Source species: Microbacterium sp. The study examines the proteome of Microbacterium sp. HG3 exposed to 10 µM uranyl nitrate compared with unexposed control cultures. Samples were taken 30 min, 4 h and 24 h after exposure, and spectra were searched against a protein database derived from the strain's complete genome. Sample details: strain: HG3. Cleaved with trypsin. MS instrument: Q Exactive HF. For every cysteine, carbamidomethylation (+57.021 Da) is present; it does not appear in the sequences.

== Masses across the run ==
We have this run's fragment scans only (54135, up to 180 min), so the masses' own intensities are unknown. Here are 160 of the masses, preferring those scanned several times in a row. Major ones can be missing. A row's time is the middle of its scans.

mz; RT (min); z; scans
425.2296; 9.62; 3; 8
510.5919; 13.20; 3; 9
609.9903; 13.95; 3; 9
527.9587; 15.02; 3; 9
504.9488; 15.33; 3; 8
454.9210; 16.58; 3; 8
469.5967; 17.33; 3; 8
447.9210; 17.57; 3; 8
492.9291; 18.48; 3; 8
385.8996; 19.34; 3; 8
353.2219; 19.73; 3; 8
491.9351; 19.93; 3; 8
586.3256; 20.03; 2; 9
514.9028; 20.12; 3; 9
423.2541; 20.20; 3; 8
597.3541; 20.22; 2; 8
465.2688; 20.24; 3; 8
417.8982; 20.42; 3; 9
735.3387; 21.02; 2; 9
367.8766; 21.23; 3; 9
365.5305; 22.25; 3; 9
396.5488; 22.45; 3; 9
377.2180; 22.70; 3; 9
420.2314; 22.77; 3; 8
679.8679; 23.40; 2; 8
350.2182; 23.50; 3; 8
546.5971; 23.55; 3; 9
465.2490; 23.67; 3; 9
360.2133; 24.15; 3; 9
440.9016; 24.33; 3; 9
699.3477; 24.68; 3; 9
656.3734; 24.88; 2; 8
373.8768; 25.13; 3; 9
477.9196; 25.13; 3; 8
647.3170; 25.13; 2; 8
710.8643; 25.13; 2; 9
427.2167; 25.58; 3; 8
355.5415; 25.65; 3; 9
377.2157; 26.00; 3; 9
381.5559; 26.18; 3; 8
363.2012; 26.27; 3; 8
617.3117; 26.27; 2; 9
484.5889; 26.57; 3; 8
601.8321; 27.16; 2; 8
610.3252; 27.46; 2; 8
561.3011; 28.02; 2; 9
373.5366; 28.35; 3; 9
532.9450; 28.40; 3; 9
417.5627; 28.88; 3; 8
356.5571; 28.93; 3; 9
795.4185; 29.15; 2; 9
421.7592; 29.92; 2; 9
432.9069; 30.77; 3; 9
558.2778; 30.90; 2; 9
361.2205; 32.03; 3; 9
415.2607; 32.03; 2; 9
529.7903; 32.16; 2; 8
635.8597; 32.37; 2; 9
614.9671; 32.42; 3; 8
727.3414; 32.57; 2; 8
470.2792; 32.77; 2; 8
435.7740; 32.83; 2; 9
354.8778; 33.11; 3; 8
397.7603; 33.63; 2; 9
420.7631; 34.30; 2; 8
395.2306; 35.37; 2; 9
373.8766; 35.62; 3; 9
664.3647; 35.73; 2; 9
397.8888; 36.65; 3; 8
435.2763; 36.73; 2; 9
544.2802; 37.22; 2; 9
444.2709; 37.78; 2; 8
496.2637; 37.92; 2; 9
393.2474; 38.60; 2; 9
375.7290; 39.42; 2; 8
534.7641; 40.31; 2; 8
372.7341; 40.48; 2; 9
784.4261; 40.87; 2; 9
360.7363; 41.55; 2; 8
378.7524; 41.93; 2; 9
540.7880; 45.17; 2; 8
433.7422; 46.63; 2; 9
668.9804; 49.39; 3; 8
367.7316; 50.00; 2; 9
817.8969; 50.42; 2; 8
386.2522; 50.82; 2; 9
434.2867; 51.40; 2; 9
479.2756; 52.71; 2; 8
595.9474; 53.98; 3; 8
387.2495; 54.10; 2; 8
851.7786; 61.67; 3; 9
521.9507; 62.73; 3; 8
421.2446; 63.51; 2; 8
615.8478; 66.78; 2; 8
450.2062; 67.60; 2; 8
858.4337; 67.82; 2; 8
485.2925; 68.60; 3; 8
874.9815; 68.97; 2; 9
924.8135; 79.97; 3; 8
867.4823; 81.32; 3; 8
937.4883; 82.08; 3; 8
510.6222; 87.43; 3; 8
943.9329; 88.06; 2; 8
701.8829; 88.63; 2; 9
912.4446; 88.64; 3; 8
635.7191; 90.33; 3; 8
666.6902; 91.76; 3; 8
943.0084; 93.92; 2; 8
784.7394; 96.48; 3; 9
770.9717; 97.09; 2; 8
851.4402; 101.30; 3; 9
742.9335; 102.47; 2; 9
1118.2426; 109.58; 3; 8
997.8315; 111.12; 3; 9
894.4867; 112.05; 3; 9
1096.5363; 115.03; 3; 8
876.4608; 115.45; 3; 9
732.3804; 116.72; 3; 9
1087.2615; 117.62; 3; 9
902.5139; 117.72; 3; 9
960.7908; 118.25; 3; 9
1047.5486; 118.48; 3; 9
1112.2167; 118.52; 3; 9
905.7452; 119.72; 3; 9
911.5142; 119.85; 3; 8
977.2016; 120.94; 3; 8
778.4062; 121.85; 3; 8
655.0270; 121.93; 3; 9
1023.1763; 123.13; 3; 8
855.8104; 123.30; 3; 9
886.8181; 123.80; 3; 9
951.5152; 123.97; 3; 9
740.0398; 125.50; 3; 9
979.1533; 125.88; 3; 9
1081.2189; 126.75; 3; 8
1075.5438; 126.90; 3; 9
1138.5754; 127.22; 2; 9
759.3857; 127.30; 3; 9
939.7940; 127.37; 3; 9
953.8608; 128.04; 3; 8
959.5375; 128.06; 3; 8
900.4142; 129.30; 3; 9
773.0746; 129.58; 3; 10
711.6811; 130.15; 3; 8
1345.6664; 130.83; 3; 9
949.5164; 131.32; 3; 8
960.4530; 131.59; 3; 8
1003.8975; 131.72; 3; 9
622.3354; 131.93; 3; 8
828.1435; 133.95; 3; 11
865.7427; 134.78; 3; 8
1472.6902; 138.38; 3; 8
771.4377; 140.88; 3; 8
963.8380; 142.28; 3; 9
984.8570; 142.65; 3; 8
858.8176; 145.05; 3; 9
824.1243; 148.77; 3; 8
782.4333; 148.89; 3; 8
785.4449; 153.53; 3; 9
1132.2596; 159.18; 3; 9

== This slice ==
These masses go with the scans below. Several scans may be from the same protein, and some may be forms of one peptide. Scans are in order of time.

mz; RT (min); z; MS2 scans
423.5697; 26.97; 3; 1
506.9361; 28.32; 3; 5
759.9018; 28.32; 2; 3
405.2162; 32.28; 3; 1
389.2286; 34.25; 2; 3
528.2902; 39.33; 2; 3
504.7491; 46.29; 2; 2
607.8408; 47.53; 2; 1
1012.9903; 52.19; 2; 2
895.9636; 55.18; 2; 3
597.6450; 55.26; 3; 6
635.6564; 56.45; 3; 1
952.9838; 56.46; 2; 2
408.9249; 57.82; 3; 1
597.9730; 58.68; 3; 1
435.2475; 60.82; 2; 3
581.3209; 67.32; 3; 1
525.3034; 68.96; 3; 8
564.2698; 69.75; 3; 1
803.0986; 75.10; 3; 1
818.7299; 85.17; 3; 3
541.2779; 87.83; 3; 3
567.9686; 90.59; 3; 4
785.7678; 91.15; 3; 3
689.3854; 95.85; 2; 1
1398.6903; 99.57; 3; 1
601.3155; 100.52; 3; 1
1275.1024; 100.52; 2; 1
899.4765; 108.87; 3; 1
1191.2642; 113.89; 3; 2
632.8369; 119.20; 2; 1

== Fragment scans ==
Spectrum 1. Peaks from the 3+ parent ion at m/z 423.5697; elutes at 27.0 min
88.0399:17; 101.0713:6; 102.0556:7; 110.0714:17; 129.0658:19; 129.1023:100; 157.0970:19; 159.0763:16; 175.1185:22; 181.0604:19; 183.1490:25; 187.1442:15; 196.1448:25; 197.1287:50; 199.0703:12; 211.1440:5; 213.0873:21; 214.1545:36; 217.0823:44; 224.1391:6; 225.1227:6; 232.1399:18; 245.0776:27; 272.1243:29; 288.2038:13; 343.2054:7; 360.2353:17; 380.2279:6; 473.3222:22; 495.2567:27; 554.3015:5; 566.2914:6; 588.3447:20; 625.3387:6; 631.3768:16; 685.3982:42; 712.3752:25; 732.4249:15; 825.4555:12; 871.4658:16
ID: QIGVDAPDLKGR, near certain
From: ATP-dependent zinc metalloprotease FtsH (ftsH, A0ACD4B7K3, Microbacterium maritypicum)
Interpreted peaks: immonium D (88.0399), a1 (101.0713), y1 (175.1185), a2 (214.1545), b2-H2O (224.1391), b2-NH3 (225.1227), y2 (232.1399), internal GVD (272.1243), y6 2+ (343.2054), y3 (360.2353), b4-H2O (380.2279), y4 (473.3222), b5-H2O (495.2567), b6-H2O (566.2914), y5 (588.3447), y6 (685.3982), y8 (871.4658)
Further peaks fit a co-eluting peptide: DETPLSAHELR [z=3] - b2 (245.0776), y2 (288.2038), y4 (554.3015), y5 (625.3387), y6 (712.3752), y7 (825.4555)

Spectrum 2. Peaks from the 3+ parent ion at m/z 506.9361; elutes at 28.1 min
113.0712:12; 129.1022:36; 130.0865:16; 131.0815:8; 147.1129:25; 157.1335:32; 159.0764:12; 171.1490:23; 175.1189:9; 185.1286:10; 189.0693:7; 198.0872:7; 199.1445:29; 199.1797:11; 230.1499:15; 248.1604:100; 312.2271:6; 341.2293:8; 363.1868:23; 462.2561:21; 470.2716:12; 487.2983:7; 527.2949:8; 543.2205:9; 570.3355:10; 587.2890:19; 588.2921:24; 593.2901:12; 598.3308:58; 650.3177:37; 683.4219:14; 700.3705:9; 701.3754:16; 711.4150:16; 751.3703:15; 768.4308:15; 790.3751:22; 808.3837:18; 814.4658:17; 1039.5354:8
ID: ALREQLGTGMVDTK, near certain
From: Translation elongation factor Ts (tsf, A0ACD4B1G6, Microbacterium maritypicum)
Interpreted peaks: y1-H2O (129.1022), y1-NH3 (130.0865), internal GT-CO (131.0815), y1 (147.1129), a2 (157.1335), internal GT (159.0764), b2 (185.1286), internal GM (189.0693), y2-H2O (230.1499), y2 (248.1604), b3 (341.2293), y3 (363.1868), y4 (462.2561), b4 (470.2716), internal LREQ (527.2949), a5 (570.3355), y5 (593.2901), b5 (598.3308), y6 (650.3177), a6 (683.4219), b6 (711.4150), y7 (751.3703), b7 (768.4308), y8-H2O (790.3751), y8 (808.3837), b10-H2O (1039.5354)

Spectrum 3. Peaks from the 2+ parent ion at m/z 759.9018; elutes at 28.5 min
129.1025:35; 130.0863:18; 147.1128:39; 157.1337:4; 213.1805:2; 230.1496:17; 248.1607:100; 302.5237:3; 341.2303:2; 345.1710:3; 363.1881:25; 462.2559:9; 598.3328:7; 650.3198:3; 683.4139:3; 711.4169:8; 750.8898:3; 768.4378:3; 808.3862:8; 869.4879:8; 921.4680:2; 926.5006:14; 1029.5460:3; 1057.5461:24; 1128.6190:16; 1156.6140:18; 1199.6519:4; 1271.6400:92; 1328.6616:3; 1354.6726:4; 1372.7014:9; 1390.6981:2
The same neutral mass as scan 2, at another charge and at about the same time. Recurring here: scan 2's b6, b7, y1, y2, y3, y4, y6 and y8.
ID: ALREQLGTGMVDTK, near certain
From: Translation elongation factor Ts (tsf, A0ACD4B1G6, Microbacterium maritypicum)
Interpreted peaks: y1-H2O (129.1025), y1-NH3 (130.0863), y1 (147.1128), a2 (157.1337), y2-H2O (230.1496), y2 (248.1607), b3 (341.2303), y3 (363.1881), y4 (462.2559), b5 (598.3328), y6 (650.3198), b6 (711.4169), prec-H2O 2+ (750.8898), b7 (768.4378), y8 (808.3862), b8 (869.4879), y9 (921.4680), b9 (926.5006), a10 (1029.5460), b10 (1057.5461), a11 (1128.6190), b11 (1156.6140), b12 (1271.6400), b13-H2O (1354.6726), b13 (1372.7014)

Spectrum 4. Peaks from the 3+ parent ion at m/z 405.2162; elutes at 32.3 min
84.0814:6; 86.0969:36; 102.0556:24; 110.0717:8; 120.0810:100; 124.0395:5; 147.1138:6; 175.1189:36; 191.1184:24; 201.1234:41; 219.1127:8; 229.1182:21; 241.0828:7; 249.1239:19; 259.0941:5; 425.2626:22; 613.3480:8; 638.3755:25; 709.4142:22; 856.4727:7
ID: VEEFAGGVLHR, near certain
Interpreted peaks: immonium L/I (86.0969), immonium E (102.0556), immonium H (110.0717), immonium F (120.0810), y1 (175.1189), internal FA-CO (191.1184), a2 (201.1234), internal FA (219.1127), b2 (229.1182), internal EE-H2O (241.0828), internal EE (259.0941), y3 (425.2626), y6 (638.3755), y7 (709.4142), y8 (856.4727)

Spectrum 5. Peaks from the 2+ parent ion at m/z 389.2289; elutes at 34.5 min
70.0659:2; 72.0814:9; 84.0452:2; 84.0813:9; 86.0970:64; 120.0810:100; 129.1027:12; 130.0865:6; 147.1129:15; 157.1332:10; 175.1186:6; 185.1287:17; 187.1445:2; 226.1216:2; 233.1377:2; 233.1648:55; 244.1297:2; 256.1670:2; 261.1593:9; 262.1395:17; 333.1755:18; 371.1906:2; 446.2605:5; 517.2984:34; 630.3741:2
ID: FIALADK, near certain
From: Translation elongation factor Ts (tsf, A0ACD4B1G6, Microbacterium maritypicum)
Interpreted peaks: immonium K-NH3 (84.0813), immonium L/I (86.0970), immonium F (120.0810), y1-H2O (129.1027), y1-NH3 (130.0865), y1 (147.1129), internal IA-CO (157.1332), internal IA (185.1287), a2 (233.1648), y2-H2O (244.1297), internal ALA (256.1670), b2 (261.1593), y2 (262.1395), y3 (333.1755), internal ALAD (371.1906), y4 (446.2605), y5 (517.2984), y6 (630.3741)

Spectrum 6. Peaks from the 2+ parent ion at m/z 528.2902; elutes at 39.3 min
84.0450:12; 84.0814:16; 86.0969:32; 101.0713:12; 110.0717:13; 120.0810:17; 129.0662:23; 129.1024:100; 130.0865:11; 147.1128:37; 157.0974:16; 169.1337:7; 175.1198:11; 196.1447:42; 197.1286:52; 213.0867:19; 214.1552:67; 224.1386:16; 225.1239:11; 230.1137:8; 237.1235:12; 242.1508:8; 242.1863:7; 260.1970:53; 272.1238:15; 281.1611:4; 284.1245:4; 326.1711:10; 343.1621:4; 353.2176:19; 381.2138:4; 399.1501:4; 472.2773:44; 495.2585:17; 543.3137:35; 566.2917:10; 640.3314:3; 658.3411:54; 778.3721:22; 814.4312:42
Compared with scan 1, this peptide measures about 213.12 Da lighter. Moved by the same mass: scan 1's y3 to 147.1128 (y1 here), y4 to 260.1970 (y2 here), y6 to 472.2773 (y4 here), y8 to 658.3411 (y6 here).
ID: QIGVDAPDLK, near certain
From: ATP-dependent zinc metalloprotease FtsH (ftsH, A0ACD4B7K3, Microbacterium maritypicum)
Interpreted peaks: immonium Q-NH3 (84.0450), immonium K-NH3 (84.0814), immonium L/I (86.0969), a1 (101.0713), y1-H2O (129.1024), y1-NH3 (130.0865), y1 (147.1128), internal GV (157.0974), internal PD (213.0867), a2 (214.1552), b2-H2O (224.1386), b2-NH3 (225.1239), b2 (242.1508), y2-H2O (242.1863), y2 (260.1970), internal GVD (272.1238), b3-H2O (281.1611), internal DAP (284.1245), internal PDL (326.1711), internal GVDA (343.1621), b4-NH3 (381.2138), internal DAPD (399.1501), y4 (472.2773), b5-H2O (495.2585), y5 (543.3137), b6-H2O (566.2917), y6-H2O (640.3314), y6 (658.3411), b8-H2O (778.3721), y8 (814.4312)

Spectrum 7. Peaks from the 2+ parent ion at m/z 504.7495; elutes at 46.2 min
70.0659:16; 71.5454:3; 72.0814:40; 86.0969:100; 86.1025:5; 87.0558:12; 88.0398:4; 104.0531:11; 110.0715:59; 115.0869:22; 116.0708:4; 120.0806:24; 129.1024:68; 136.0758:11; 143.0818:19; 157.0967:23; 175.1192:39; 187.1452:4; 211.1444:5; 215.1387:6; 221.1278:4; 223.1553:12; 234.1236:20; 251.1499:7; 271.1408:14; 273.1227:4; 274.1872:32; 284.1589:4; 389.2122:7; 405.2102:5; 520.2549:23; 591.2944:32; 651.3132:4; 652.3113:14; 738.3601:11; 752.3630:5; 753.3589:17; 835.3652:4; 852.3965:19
ID: GVNFAMVDR, near certain
Interpreted peaks: immonium V (72.0814), immonium N (87.0558), immonium D (88.0398), immonium M (104.0531), immonium F (120.0806), a2 (129.1024), b2 (157.0967), y1 (175.1192), b3 (271.1408), y2-NH3 (273.1227), y3 (389.2122), y4 (520.2549), y5 (591.2944), y6 (738.3601), y7-NH3 (835.3652), y7 (852.3965)

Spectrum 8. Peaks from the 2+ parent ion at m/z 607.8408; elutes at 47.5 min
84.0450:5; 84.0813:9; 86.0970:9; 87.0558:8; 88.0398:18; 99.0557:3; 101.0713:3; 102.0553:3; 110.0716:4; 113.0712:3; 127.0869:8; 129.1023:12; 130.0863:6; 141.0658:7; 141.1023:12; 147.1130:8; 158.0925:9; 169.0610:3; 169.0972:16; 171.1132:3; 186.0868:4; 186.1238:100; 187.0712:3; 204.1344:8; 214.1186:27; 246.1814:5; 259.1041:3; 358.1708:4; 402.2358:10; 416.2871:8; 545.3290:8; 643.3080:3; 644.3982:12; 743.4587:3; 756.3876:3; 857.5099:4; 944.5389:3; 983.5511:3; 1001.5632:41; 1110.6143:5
ID: NVGSNVVEGIVK, near certain
Interpreted peaks: immonium E-H2O (84.0450), immonium K-NH3 (84.0813), immonium L/I (86.0970), a1 (87.0558), immonium E (102.0553), y1-H2O (129.1023), y1-NH3 (130.0863), y1 (147.1130), internal EG-H2O (169.0610), internal GI (171.1132), a2 (186.1238), internal EG (187.0712), b2 (214.1186), y2 (246.1814), internal GSN (259.1041), b4 (358.1708), y4 (416.2871), y5 (545.3290), y6 (644.3982), y8 (857.5099), y9 (944.5389), y10-H2O (983.5511), y10 (1001.5632)

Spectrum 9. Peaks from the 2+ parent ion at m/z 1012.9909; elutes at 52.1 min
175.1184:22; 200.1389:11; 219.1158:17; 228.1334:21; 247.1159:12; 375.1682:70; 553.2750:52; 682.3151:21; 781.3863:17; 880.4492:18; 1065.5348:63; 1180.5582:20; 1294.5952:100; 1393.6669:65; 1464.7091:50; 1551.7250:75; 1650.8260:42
ID: NLM[Oxidation]VSAVNDGQVVEGGYTR, near certain
Interpreted peaks: y1 (175.1184), a2 (200.1389), b2 (228.1334), b3 (375.1682), y5 (553.2750), y6 (682.3151), y7 (781.3863), y8 (880.4492), y10 (1065.5348), y11 (1180.5582), y12 (1294.5952), y13 (1393.6669), y14 (1464.7091), y15 (1551.7250), y16 (1650.8260)

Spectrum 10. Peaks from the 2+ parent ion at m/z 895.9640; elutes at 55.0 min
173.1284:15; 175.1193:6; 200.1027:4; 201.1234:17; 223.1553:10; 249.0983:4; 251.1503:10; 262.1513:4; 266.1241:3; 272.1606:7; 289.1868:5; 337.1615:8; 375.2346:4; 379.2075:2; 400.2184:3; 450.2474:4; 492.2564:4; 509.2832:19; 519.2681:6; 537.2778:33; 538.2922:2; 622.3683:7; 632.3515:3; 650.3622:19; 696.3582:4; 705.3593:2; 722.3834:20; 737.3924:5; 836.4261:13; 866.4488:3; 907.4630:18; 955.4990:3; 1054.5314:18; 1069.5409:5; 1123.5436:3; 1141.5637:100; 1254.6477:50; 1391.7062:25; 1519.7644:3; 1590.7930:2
ID: SIAQHISFANPSYLSR, near certain
From: Translation elongation factor Ts (tsf, A0ACD4B1G6, Microbacterium maritypicum)
Interpreted peaks: a2 (173.1284), y1 (175.1193), internal AQ (200.1027), b2 (201.1234), internal HI-CO (223.1553), internal HI (251.1503), y2 (262.1513), internal QH (266.1241), b3 (272.1606), internal AQH (337.1615), y3 (375.2346), internal QHI (379.2075), b4 (400.2184), internal IAQH (450.2474), a5 (509.2832), b5-H2O (519.2681), b5 (537.2778), a6 (622.3683), b6-H2O (632.3515), b6 (650.3622), y12 2+ (696.3582), y6-NH3 (705.3593), y6 (722.3834), b7 (737.3924), y7 (836.4261), b8-H2O (866.4488), y8 (907.4630), b9 (955.4990), y9 (1054.5314), b10 (1069.5409), y10-H2O (1123.5436), y10 (1141.5637), y11 (1254.6477), y12 (1391.7062), y13 (1519.7644), y14 (1590.7930)

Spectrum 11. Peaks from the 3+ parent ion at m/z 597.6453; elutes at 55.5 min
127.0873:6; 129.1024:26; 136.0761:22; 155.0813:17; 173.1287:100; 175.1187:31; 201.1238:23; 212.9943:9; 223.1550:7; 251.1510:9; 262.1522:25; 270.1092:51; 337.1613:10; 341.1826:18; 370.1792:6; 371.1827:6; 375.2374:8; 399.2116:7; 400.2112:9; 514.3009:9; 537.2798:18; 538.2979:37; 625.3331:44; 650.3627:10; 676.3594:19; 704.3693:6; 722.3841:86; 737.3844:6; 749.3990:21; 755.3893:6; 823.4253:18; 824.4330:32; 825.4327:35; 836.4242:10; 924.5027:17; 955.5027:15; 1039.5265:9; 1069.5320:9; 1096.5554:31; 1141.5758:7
Same neutral mass as scan 10, in a different charge state. Shared peaks include that scan's b9, b10, y1, y2, y3, y6, y7 and y10.
ID: SIAQHISFANPSYLSR, near certain
From: Translation elongation factor Ts (tsf, A0ACD4B1G6, Microbacterium maritypicum)
Interpreted peaks: immonium Y (136.0761), a2 (173.1287), y1 (175.1187), b2 (201.1238), internal HI-CO (223.1550), internal HI (251.1510), y2 (262.1522), internal AQH (337.1613), y3 (375.2374), b4 (400.2112), b5 (537.2798), y4 (538.2979), y5 (625.3331), b6 (650.3627), y6-H2O (704.3693), y6 (722.3841), b7 (737.3844), y7 (836.4242), b9 (955.5027), b10 (1069.5320), y10 (1141.5758)

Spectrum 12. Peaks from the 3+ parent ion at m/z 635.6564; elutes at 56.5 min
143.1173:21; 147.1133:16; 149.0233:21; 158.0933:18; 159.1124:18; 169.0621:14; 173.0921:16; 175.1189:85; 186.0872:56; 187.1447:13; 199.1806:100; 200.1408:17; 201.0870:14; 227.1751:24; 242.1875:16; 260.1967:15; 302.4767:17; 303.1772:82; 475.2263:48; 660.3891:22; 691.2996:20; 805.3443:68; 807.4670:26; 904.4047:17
ID: LLSGTTVTEVVNTDGDQR, very likely
From: ATP-dependent zinc metalloprotease FtsH (ftsH, A0ACD4B7K3, Microbacterium maritypicum)
Interpreted peaks: y1-NH3 (158.0933), y1 (175.1189), a2 (199.1806), b2 (227.1751), y2 (303.1772), y4 (475.2263), y6 (691.2996), y7 (805.3443), y8 (904.4047)

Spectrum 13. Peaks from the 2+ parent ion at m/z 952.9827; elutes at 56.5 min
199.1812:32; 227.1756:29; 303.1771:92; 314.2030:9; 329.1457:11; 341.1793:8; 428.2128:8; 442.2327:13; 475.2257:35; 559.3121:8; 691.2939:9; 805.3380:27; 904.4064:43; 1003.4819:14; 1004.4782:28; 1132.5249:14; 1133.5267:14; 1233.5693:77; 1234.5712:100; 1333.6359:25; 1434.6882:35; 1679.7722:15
Same neutral mass as scan 12, at another charge and at about the same time. Recurring here: that scan's b2, y2, y4, y6, y7 and y8.
ID: LLSGTTVTEVVNTDGDQR, near certain
From: ATP-dependent zinc metalloprotease FtsH (ftsH, A0ACD4B7K3, Microbacterium maritypicum)
Interpreted peaks: a2 (199.1812), b2 (227.1756), y2 (303.1771), b3 (314.2030), internal EVVN (442.2327), y4 (475.2257), y6 (691.2939), y7 (805.3380), y8 (904.4064), y9 (1003.4819), y10 (1132.5249), y10 isotope (1133.5267), y11 (1233.5693), y11 isotope (1234.5712)

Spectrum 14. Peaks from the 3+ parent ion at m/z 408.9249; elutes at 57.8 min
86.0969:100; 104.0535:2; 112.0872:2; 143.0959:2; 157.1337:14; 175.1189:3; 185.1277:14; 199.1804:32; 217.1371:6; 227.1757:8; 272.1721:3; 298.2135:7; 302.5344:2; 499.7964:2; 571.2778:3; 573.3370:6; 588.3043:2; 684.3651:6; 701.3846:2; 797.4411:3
ID: LLALLICRPR, near certain
From: DNA alkylation repair protein (NMQ05_01550, A0ACD4B7H3, Microbacterium maritypicum)
Interpreted peaks: immonium L/I (86.0969), immonium R-NH3 (112.0872), internal LA-CO (157.1337), y1 (175.1189), internal LA (185.1277), a2 (199.1804), b2 (227.1757), y2 (272.1721), b3 (298.2135), y8 2+ (499.7964), y4-NH3 (571.2778), y4 (588.3043), y5-NH3 (684.3651), y5 (701.3846), y6-NH3 (797.4411)

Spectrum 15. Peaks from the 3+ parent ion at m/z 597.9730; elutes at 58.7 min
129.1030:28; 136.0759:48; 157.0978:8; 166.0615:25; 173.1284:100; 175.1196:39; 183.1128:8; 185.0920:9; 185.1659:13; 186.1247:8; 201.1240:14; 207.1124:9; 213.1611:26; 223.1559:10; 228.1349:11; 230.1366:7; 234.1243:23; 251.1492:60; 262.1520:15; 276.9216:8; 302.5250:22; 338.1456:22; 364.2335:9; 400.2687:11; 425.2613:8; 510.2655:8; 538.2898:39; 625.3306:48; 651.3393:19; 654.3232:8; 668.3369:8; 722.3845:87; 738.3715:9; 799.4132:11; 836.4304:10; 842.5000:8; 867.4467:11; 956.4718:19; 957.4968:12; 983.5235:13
Compared with scan 11, this peptide measures about 0.98 Da heavier. Recurring here: scan 11's b2, y1, y2, y4, y5, y6 and y7. Shifted by that mass: that scan's b6 to 651.3393, b7 to 738.3715, b9 to 956.4718.
ID: SIAQ[Deamidated]HISFANPSYLSR, very likely
From: Translation elongation factor Ts (tsf, A0ACD4B1G6, Microbacterium maritypicum)
Interpreted peaks: immonium Y (136.0759), internal PS-CO (157.0978), a2 (173.1284), y1 (175.1196), b2-H2O (183.1128), internal PS (185.0920), b2 (201.1240), internal HI-CO (223.1559), internal HI (251.1492), y2 (262.1520), internal AQ[Deamidated]H (338.1456), y4 (538.2898), y5 (625.3306), b6 (651.3393), y6 (722.3845), b7 (738.3715), y7 (836.4304), b8-H2O (867.4467), b9 (956.4718)

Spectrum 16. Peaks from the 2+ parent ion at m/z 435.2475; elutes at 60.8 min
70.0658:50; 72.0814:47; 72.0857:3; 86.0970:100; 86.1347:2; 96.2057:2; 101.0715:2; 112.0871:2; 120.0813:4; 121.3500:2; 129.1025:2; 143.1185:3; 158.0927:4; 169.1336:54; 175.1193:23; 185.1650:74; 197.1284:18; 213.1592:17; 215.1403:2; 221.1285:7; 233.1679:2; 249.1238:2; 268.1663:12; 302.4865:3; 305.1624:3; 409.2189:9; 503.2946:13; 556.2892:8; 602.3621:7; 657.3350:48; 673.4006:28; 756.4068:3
ID: LVTFSFR, near certain
From: Methionine ABC transporter ATP-binding protein (metN, A0A4Y4B6M6, Microbacterium maritypicum)
Interpreted peaks: immonium V (72.0814), immonium L/I (86.0970), immonium R-NH3 (112.0871), immonium F (120.0813), y1-NH3 (158.0927), y1 (175.1193), a2 (185.1650), b2 (213.1592), internal TF-CO (221.1285), internal TF (249.1238), y2-NH3 (305.1624), y3 (409.2189), y4 (556.2892), y5 (657.3350), y6 (756.4068)

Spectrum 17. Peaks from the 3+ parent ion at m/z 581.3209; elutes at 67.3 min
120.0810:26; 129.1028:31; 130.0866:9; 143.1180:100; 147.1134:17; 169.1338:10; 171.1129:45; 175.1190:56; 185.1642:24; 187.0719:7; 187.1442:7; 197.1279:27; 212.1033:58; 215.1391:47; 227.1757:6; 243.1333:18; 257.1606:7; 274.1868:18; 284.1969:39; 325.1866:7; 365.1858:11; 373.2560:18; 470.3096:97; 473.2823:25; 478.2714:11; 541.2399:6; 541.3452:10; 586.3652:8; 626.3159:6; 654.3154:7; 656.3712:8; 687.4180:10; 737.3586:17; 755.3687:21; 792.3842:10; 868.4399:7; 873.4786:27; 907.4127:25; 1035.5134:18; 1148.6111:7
ID: GLLVPNIKDAQDLSMK, near certain
Interpreted peaks: y1-H2O (129.1028), y1-NH3 (130.0866), a2 (143.1180), y1 (147.1134), b2 (171.1129), b3 (284.1969), internal PNI (325.1866), y3 (365.1858), y4 (478.2714), y7 (792.3842), y8 (907.4127), y9 (1035.5134), y10 (1148.6111)
Further peaks fit a co-eluting peptide: DRPDGLTLGETIQGLR [z=3] - y1 (175.1190), y4 (473.2823), b5 (541.2399), y5 (586.3652), y6 (687.4180), b7 (755.3687), y8 (873.4786)

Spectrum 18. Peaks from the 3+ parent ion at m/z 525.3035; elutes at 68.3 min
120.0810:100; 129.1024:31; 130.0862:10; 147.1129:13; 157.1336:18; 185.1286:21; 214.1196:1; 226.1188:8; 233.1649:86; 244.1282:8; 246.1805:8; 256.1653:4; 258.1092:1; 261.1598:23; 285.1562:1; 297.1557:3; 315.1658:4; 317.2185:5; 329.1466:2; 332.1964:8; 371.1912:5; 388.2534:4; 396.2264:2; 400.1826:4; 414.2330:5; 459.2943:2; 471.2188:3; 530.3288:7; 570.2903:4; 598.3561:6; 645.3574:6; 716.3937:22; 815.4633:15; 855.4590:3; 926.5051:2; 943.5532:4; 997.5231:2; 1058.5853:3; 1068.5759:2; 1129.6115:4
Compared with scan 5, the neutral mass is about 796.45 Da heavier. Shared peaks include that scan's b2 and y1. Shifted by that mass: that scan's y2 to 1058.5853 (y11 here), y3 to 1129.6115 (y12 here).
ID: FIALADKVADAAAAVK, near certain
From: Translation elongation factor Ts (tsf, A0ACD4B1G6, Microbacterium maritypicum)
Interpreted peaks: immonium F (120.0810), y1-H2O (129.1024), y1-NH3 (130.0862), y1 (147.1129), internal IA-CO (157.1336), internal IA (185.1286), internal AAA (214.1196), a2 (233.1649), internal DK (244.1282), y2 (246.1805), internal ALA (256.1653), internal ADA (258.1092), b2 (261.1598), internal AAAA (285.1562), internal ADK (315.1658), y3 (317.2185), internal ADAA (329.1466), b3 (332.1964), internal ALAD (371.1912), y4 (388.2534), internal ADKV (414.2330), y5 (459.2943), y6 (530.3288), y7 (645.3574), y8 (716.3937), y9 (815.4633), y10 (943.5532), y11 (1058.5853), y12 (1129.6115)

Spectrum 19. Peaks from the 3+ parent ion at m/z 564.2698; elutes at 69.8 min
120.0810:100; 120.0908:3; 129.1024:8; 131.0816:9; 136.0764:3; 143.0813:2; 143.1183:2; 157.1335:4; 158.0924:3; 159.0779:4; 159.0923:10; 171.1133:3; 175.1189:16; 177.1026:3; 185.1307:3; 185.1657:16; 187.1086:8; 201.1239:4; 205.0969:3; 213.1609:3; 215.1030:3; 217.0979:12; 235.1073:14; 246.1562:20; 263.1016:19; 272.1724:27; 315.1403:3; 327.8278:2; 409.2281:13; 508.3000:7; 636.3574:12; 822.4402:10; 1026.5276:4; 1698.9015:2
ID: FDVDSTGFWQVHPR, near certain
Interpreted peaks: immonium F (120.0810), internal TG-CO (131.0816), y1-NH3 (158.0924), internal TG (159.0779), immonium W (159.0923), y1 (175.1189), internal GF-CO (177.1026), internal DV-CO (187.1086), internal GF (205.0969), internal DV (215.1030), a2 (235.1073), b2 (263.1016), y2 (272.1724), y3 (409.2281), y4 (508.3000), y5 (636.3574), y6 (822.4402), y8 (1026.5276)

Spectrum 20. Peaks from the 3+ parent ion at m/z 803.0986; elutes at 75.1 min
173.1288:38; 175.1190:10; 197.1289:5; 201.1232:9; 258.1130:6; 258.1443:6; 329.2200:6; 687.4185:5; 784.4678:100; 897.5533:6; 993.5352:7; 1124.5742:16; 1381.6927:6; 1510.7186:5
ID: TVGVISHVEAMQEQIPAQLTVR with an M+1 precursor, very likely
Interpreted peaks: a2 (173.1288), y1 (175.1190), b2 (201.1232), b3 (258.1443), y6 (687.4185), y7 (784.4678), y8 (897.5533), b10 (993.5352), b11 (1124.5742), b13 (1381.6927)

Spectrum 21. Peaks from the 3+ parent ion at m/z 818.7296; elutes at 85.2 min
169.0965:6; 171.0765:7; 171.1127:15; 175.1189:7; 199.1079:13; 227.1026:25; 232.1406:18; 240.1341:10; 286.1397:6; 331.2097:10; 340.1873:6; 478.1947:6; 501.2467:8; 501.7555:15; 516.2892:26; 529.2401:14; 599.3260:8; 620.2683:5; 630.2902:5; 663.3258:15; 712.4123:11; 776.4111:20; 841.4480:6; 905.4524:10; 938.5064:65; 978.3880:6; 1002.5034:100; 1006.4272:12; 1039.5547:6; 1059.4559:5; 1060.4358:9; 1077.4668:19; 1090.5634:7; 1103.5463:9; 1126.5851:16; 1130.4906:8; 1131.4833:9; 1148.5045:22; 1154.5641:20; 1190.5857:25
ID: not identified

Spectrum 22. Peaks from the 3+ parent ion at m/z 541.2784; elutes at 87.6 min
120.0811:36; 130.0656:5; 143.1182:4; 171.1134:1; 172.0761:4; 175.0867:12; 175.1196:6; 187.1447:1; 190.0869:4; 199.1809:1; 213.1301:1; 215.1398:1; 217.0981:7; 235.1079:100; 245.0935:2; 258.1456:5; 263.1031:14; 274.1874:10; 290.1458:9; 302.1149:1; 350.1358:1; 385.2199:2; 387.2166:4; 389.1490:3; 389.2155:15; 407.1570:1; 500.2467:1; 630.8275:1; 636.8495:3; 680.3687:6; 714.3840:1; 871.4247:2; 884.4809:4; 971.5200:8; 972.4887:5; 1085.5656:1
ID: DFSGIITDIRDDRV, very likely
From: 3-hydroxyisobutyrate dehydrogenase (mmsB, A0ACD4B4L6, Microbacterium maritypicum)
Interpreted peaks: immonium F (120.0811), internal GI-CO (143.1182), internal GI (171.1134), internal IT-CO (187.1447), internal IT (215.1398), a2 (235.1079), b2-H2O (245.0935), internal SGI (258.1456), b2 (263.1031), y2 (274.1874), b3 (350.1358), internal DIR (385.2199), y6 2+ (387.2166), b4-H2O (389.1490), y3 (389.2155), b4 (407.1570), internal DIRD (500.2467), y11 2+ (636.8495), y12 2+ (680.3687), y7-NH3 (871.4247), y9-NH3 (1085.5656)

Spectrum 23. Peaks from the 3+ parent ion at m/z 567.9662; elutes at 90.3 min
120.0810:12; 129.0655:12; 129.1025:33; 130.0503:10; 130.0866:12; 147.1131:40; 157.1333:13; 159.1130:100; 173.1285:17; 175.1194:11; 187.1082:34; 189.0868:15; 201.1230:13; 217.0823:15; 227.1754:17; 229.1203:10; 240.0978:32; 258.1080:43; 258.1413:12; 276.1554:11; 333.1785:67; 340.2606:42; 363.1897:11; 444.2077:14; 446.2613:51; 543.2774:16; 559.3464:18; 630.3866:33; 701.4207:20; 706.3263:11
ID: SVEQVISEEAAIIGEK, near certain
From: Translation elongation factor Ts (tsf, A0ACD4B1G6, Microbacterium maritypicum)
Interpreted peaks: y1-H2O (129.1025), y1-NH3 (130.0866), y1 (147.1131), a2 (159.1130), internal IS-CO (173.1285), b2 (187.1082), internal SE-CO (189.0868), internal IS (201.1230), internal SE (217.0823), internal II (227.1754), internal VE (229.1203), internal EQ-H2O (240.0978), internal EQ (258.1080), y2 (276.1554), y3 (333.1785), b4 (444.2077), y4 (446.2613), b5 (543.2774), y5 (559.3464), y6 (630.3866), y7 (701.4207)

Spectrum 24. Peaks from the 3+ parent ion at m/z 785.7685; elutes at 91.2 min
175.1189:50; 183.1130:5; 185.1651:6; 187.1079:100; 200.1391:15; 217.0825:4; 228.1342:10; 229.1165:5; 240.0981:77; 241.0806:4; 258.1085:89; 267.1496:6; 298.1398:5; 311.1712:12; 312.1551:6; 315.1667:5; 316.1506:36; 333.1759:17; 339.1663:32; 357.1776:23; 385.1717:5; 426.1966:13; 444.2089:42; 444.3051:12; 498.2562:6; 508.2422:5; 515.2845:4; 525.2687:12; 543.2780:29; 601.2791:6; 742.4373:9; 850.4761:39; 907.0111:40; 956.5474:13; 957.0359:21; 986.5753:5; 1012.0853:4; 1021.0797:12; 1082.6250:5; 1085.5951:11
Against scan 23, this peptide measures about 653.41 Da heavier. Recurring here: scan 23's b2, b4 and b5. Moved by the same mass: scan 23's y3 to 986.5753 (y8 here).
ID: SVEQVISEEAAIIGEKVELRR, very likely
From: Translation elongation factor Ts (tsf, A0ACD4B1G6, Microbacterium maritypicum)
Interpreted peaks: y1 (175.1189), b2 (187.1079), internal QV-CO (200.1391), internal SE (217.0825), internal QV (228.1342), internal VE (229.1165), internal EQ-H2O (240.0981), internal EQ (258.1085), b3-H2O (298.1398), internal GEK (315.1667), b3 (316.1506), internal VEQ-H2O (339.1663), internal VEQ (357.1776), b4-H2O (426.1966), b4 (444.2089), y3 (444.3051), a5 (515.2845), b5-H2O (525.2687), b5 (543.2780), y13 2+ (742.4373), y15 2+ (850.4761), y16 2+ (907.0111), y17 2+ (956.5474), y8 (986.5753), y9-NH3 (1082.6250)

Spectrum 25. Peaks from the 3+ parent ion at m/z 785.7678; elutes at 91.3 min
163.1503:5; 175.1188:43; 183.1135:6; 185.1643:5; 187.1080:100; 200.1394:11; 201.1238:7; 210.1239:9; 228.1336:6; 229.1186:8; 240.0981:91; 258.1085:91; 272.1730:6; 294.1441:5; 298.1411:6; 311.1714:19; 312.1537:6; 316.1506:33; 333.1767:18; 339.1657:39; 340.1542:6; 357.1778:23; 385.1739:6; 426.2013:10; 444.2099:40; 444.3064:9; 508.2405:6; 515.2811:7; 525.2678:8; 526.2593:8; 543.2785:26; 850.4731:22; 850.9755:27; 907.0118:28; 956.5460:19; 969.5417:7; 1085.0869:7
Same precursor as scan 24 and at about the same time. Recurring here: that scan's b3, b4, b5, y1, y3, y15 2+, y16 2+ and y17 2+.
ID: SVEQVISEEAAIIGEKVELRR, very likely
From: Translation elongation factor Ts (tsf, A0ACD4B1G6, Microbacterium maritypicum)
Interpreted peaks: y1 (175.1188), internal IS-H2O (183.1135), b2 (187.1080), internal QV-CO (200.1394), internal IS (201.1238), internal QV (228.1336), internal VE (229.1186), internal EQ-H2O (240.0981), internal EQ (258.1085), b3-H2O (298.1411), b3 (316.1506), internal VEQ-H2O (339.1657), internal VEQ (357.1778), b4-H2O (426.2013), b4 (444.2099), y3 (444.3064), a5 (515.2811), b5-H2O (525.2678), b5 (543.2785), y15 2+ (850.4731), y15 2+ isotope (850.9755), y16 2+ (907.0118), y17 2+ (956.5460), y8-NH3 (969.5417), y19 2+ (1085.0869)

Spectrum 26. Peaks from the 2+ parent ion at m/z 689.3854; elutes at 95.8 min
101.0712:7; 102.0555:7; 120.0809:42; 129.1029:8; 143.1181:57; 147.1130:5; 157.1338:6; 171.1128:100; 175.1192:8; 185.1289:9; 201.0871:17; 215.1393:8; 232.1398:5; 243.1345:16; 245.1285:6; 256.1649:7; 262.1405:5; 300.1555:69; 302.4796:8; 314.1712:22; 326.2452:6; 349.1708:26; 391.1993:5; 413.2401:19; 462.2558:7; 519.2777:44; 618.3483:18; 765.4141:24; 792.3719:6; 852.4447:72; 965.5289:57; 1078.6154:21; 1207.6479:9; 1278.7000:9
ID: VAELLSFVGLSDK, near certain
From: a variant or close relative of Methionine ABC transporter ATP-binding protein (metN, A0A4Y4B6M6, Microbacterium maritypicum)
Interpreted peaks: immonium E (102.0555), immonium F (120.0809), y1-H2O (129.1029), a2 (143.1181), y1 (147.1130), b2 (171.1128), internal AE (201.0871), internal EL-CO (215.1393), internal EL (243.1345), y2 (262.1405), b3 (300.1555), internal AEL (314.1712), y3 (349.1708), internal SFVG (391.1993), b4 (413.2401), y4 (462.2558), y5 (519.2777), y6 (618.3483), y7 (765.4141), y8 (852.4447), y9 (965.5289), y10 (1078.6154), y11 (1207.6479), y12 (1278.7000)

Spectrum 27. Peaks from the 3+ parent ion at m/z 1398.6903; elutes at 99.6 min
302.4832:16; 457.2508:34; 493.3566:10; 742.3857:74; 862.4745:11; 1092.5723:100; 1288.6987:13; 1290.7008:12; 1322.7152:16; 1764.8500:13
ID: LGLEHQALFDVVSQASGQCWSITTNCPVPGPVPTSPANR with an M+3 precursor, toss-up
From: 3-hydroxyisobutyrate dehydrogenase (mmsB, A0ACD4B4L6, Microbacterium maritypicum), if the peptide is right
Interpreted peaks: y4 (457.2508), y7 (742.3857), b8 (862.4745), y11 (1092.5723), y13 (1288.6987), b12 (1322.7152), y17 (1764.8500)

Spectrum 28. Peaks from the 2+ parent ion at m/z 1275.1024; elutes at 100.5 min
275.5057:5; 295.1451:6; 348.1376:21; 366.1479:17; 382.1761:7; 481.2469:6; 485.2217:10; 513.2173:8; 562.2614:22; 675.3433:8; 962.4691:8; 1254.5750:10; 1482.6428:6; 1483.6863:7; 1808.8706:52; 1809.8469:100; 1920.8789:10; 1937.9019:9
ID: not identified
Several fragments fit a peptide of similar m/z: MSFFVQPTQEVYEGMVIGENSR [z=2] - b3 (366.1479), b4 (513.2173), y5 (562.2614), y6 (675.3433), y9 (962.4691), y11 (1254.5750)

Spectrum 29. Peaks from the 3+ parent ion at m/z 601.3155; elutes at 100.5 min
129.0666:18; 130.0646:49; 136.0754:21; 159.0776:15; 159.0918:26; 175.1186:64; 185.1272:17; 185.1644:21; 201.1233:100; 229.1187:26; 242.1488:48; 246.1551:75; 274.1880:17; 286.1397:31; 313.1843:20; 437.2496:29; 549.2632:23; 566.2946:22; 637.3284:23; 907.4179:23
ID: DLGLALQAIEQTSTDAR, very likely
From: 3-hydroxyisobutyrate dehydrogenase (mmsB, A0ACD4B4L6, Microbacterium maritypicum)
Interpreted peaks: y1 (175.1186), internal LA (185.1272), a2 (201.1233), b2 (229.1187), internal LQ (242.1488), y2 (246.1551), b3 (286.1397), internal ALQ (313.1843), y5 (549.2632), y8 (907.4179)

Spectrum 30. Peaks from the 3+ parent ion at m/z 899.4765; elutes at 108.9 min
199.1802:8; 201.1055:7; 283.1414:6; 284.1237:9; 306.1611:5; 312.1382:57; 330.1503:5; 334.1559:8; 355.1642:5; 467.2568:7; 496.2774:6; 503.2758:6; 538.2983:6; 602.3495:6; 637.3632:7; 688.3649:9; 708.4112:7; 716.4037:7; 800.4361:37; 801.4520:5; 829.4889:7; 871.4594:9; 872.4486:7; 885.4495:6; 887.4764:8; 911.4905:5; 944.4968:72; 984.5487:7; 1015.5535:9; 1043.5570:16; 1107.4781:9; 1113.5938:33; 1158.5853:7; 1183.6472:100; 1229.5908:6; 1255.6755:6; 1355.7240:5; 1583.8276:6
ID: YPGQALAVAIEPMTAPADALNSGLGIR, very likely
Interpreted peaks: internal PGQ (283.1414), internal PAD (284.1237), internal PMT-H2O (312.1382), internal PMT (330.1503), internal APAD (355.1642), internal PGQALA (538.2983), y7 (716.4037), b8 (800.4361), y8 (829.4889), b9 (871.4594), b10 (984.5487), y10 (1015.5535), b11 (1113.5938), y12 (1183.6472), y14 (1355.7240), y16 (1583.8276)
Further peaks fit a co-eluting peptide: LLDEYATDDAIFTADVGSPTVWAAR [z=3] - y4 (503.2758), y8 (887.4764), y9 (944.4968), y10 (1043.5570), b10 (1107.4781), y11 (1158.5853)

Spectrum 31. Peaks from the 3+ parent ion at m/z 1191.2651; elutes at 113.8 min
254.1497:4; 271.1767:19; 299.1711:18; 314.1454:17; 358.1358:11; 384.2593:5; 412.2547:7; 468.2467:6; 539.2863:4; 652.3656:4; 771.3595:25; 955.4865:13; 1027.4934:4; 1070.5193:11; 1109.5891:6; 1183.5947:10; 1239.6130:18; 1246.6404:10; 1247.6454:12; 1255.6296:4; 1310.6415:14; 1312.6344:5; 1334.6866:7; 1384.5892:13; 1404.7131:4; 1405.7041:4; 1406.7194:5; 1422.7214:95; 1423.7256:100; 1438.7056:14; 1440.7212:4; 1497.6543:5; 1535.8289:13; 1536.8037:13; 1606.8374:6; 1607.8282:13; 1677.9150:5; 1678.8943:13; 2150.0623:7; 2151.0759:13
ID: AAGVLGGGGGGRDDVAQGGGADVAALPAALDAISQELHSA, very likely
Interpreted peaks: a4 (271.1767), b4 (299.1711), y3 (314.1454), a5 (384.2593), b5 (412.2547), internal PAALD (468.2467), y7 (771.3595), y9 (955.4865), y10 (1070.5193), y11 (1183.5947), b15 (1239.6130), b16 (1310.6415), y14-H2O (1404.7131), y14-NH3 (1405.7041), y14-NH3 isotope (1406.7194), y14 (1422.7214), y14 isotope (1423.7256), b17 (1438.7056), y16 (1606.8374), b26 (2150.0623), b26 isotope (2151.0759)

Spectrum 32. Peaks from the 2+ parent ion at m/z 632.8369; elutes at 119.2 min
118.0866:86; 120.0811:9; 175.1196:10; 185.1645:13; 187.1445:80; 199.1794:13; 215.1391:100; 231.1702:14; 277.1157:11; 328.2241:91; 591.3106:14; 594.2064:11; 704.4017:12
ID: TILIFEDSDLV, very likely
Interpreted peaks: y1 (118.0866), immonium F (120.0811), a2 (187.1445), b2 (215.1391), y2 (231.1702), internal FE (277.1157), b3 (328.2241)

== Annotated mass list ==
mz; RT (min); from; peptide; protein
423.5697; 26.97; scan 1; QIGVDAPDLKGR; ftsH
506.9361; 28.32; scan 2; ALREQLGTGMVDTK; tsf
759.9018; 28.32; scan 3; ALREQLGTGMVDTK; tsf
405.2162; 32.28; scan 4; VEEFAGGVLHR; -
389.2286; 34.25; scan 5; FIALADK; tsf
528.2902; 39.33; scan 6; QIGVDAPDLK; ftsH
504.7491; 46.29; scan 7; GVNFAMVDR; -
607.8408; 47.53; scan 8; NVGSNVVEGIVK; -
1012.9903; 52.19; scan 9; NLM[Oxidation]VSAVNDGQVVEGGYTR; -
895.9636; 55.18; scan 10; SIAQHISFANPSYLSR; tsf
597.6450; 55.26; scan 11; SIAQHISFANPSYLSR; tsf
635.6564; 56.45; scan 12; LLSGTTVTEVVNTDGDQR; ftsH
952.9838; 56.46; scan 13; LLSGTTVTEVVNTDGDQR; ftsH
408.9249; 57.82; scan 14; LLALLICRPR; DNA alkylation repair protein (A0ACD4B7H3)
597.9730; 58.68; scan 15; SIAQ[Deamidated]HISFANPSYLSR; tsf
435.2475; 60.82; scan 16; LVTFSFR; metN
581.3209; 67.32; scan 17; GLLVPNIKDAQDLSMK; -
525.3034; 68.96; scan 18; FIALADKVADAAAAVK; tsf
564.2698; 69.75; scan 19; FDVDSTGFWQVHPR; -
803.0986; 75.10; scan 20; TVGVISHVEAMQEQIPAQLTVR with an M+1 precursor; -
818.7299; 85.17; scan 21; unknown; -
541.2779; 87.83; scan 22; DFSGIITDIRDDRV; mmsB
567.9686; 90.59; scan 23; SVEQVISEEAAIIGEK; tsf
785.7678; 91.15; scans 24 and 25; SVEQVISEEAAIIGEKVELRR; tsf
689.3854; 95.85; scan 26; VAELLSFVGLSDK; a variant or close relative of metN
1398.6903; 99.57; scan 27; LGLEHQALFDVVSQASGQCWSITTNCPVPGPVPTSPANR with an M+3 precursor (uncertain); mmsB, if the peptide is right
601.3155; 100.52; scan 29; DLGLALQAIEQTSTDAR; mmsB
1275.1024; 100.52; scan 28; unknown; -
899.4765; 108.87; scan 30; YPGQALAVAIEPMTAPADALNSGLGIR; -
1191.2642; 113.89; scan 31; AAGVLGGGGGGRDDVAQGGGADVAALPAALDAISQELHSA; -
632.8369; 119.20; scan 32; TILIFEDSDLV; -

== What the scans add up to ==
- Scans 1, 6, 12 and 13: 3 peptides of ATP-dependent zinc metalloprotease FtsH (ftsH, A0ACD4B7K3, Microbacterium maritypicum). These scans cover residues 45-62 and 328-339 of its 666 residues.
- Scans 2, 3, 5, 10, 11, 15, 18, 23, 24 and 25: 6 peptides of Translation elongation factor Ts (tsf, A0ACD4B1G6, Microbacterium maritypicum). These scans cover residues 11-24, 89-104, 120-140 and 180-195 of its 275 residues.
- Scans 16 and 26: 2 peptides of Methionine ABC transporter ATP-binding protein (metN, A0A4Y4B6M6, Microbacterium maritypicum) or of its close relatives.
- Scans 22 and 29: 2 peptides of 3-hydroxyisobutyrate dehydrogenase (mmsB, A0ACD4B4L6, Microbacterium maritypicum). These scans cover residues 251-267 and 288-301 of its 301 residues. Scan 27 may belong here too.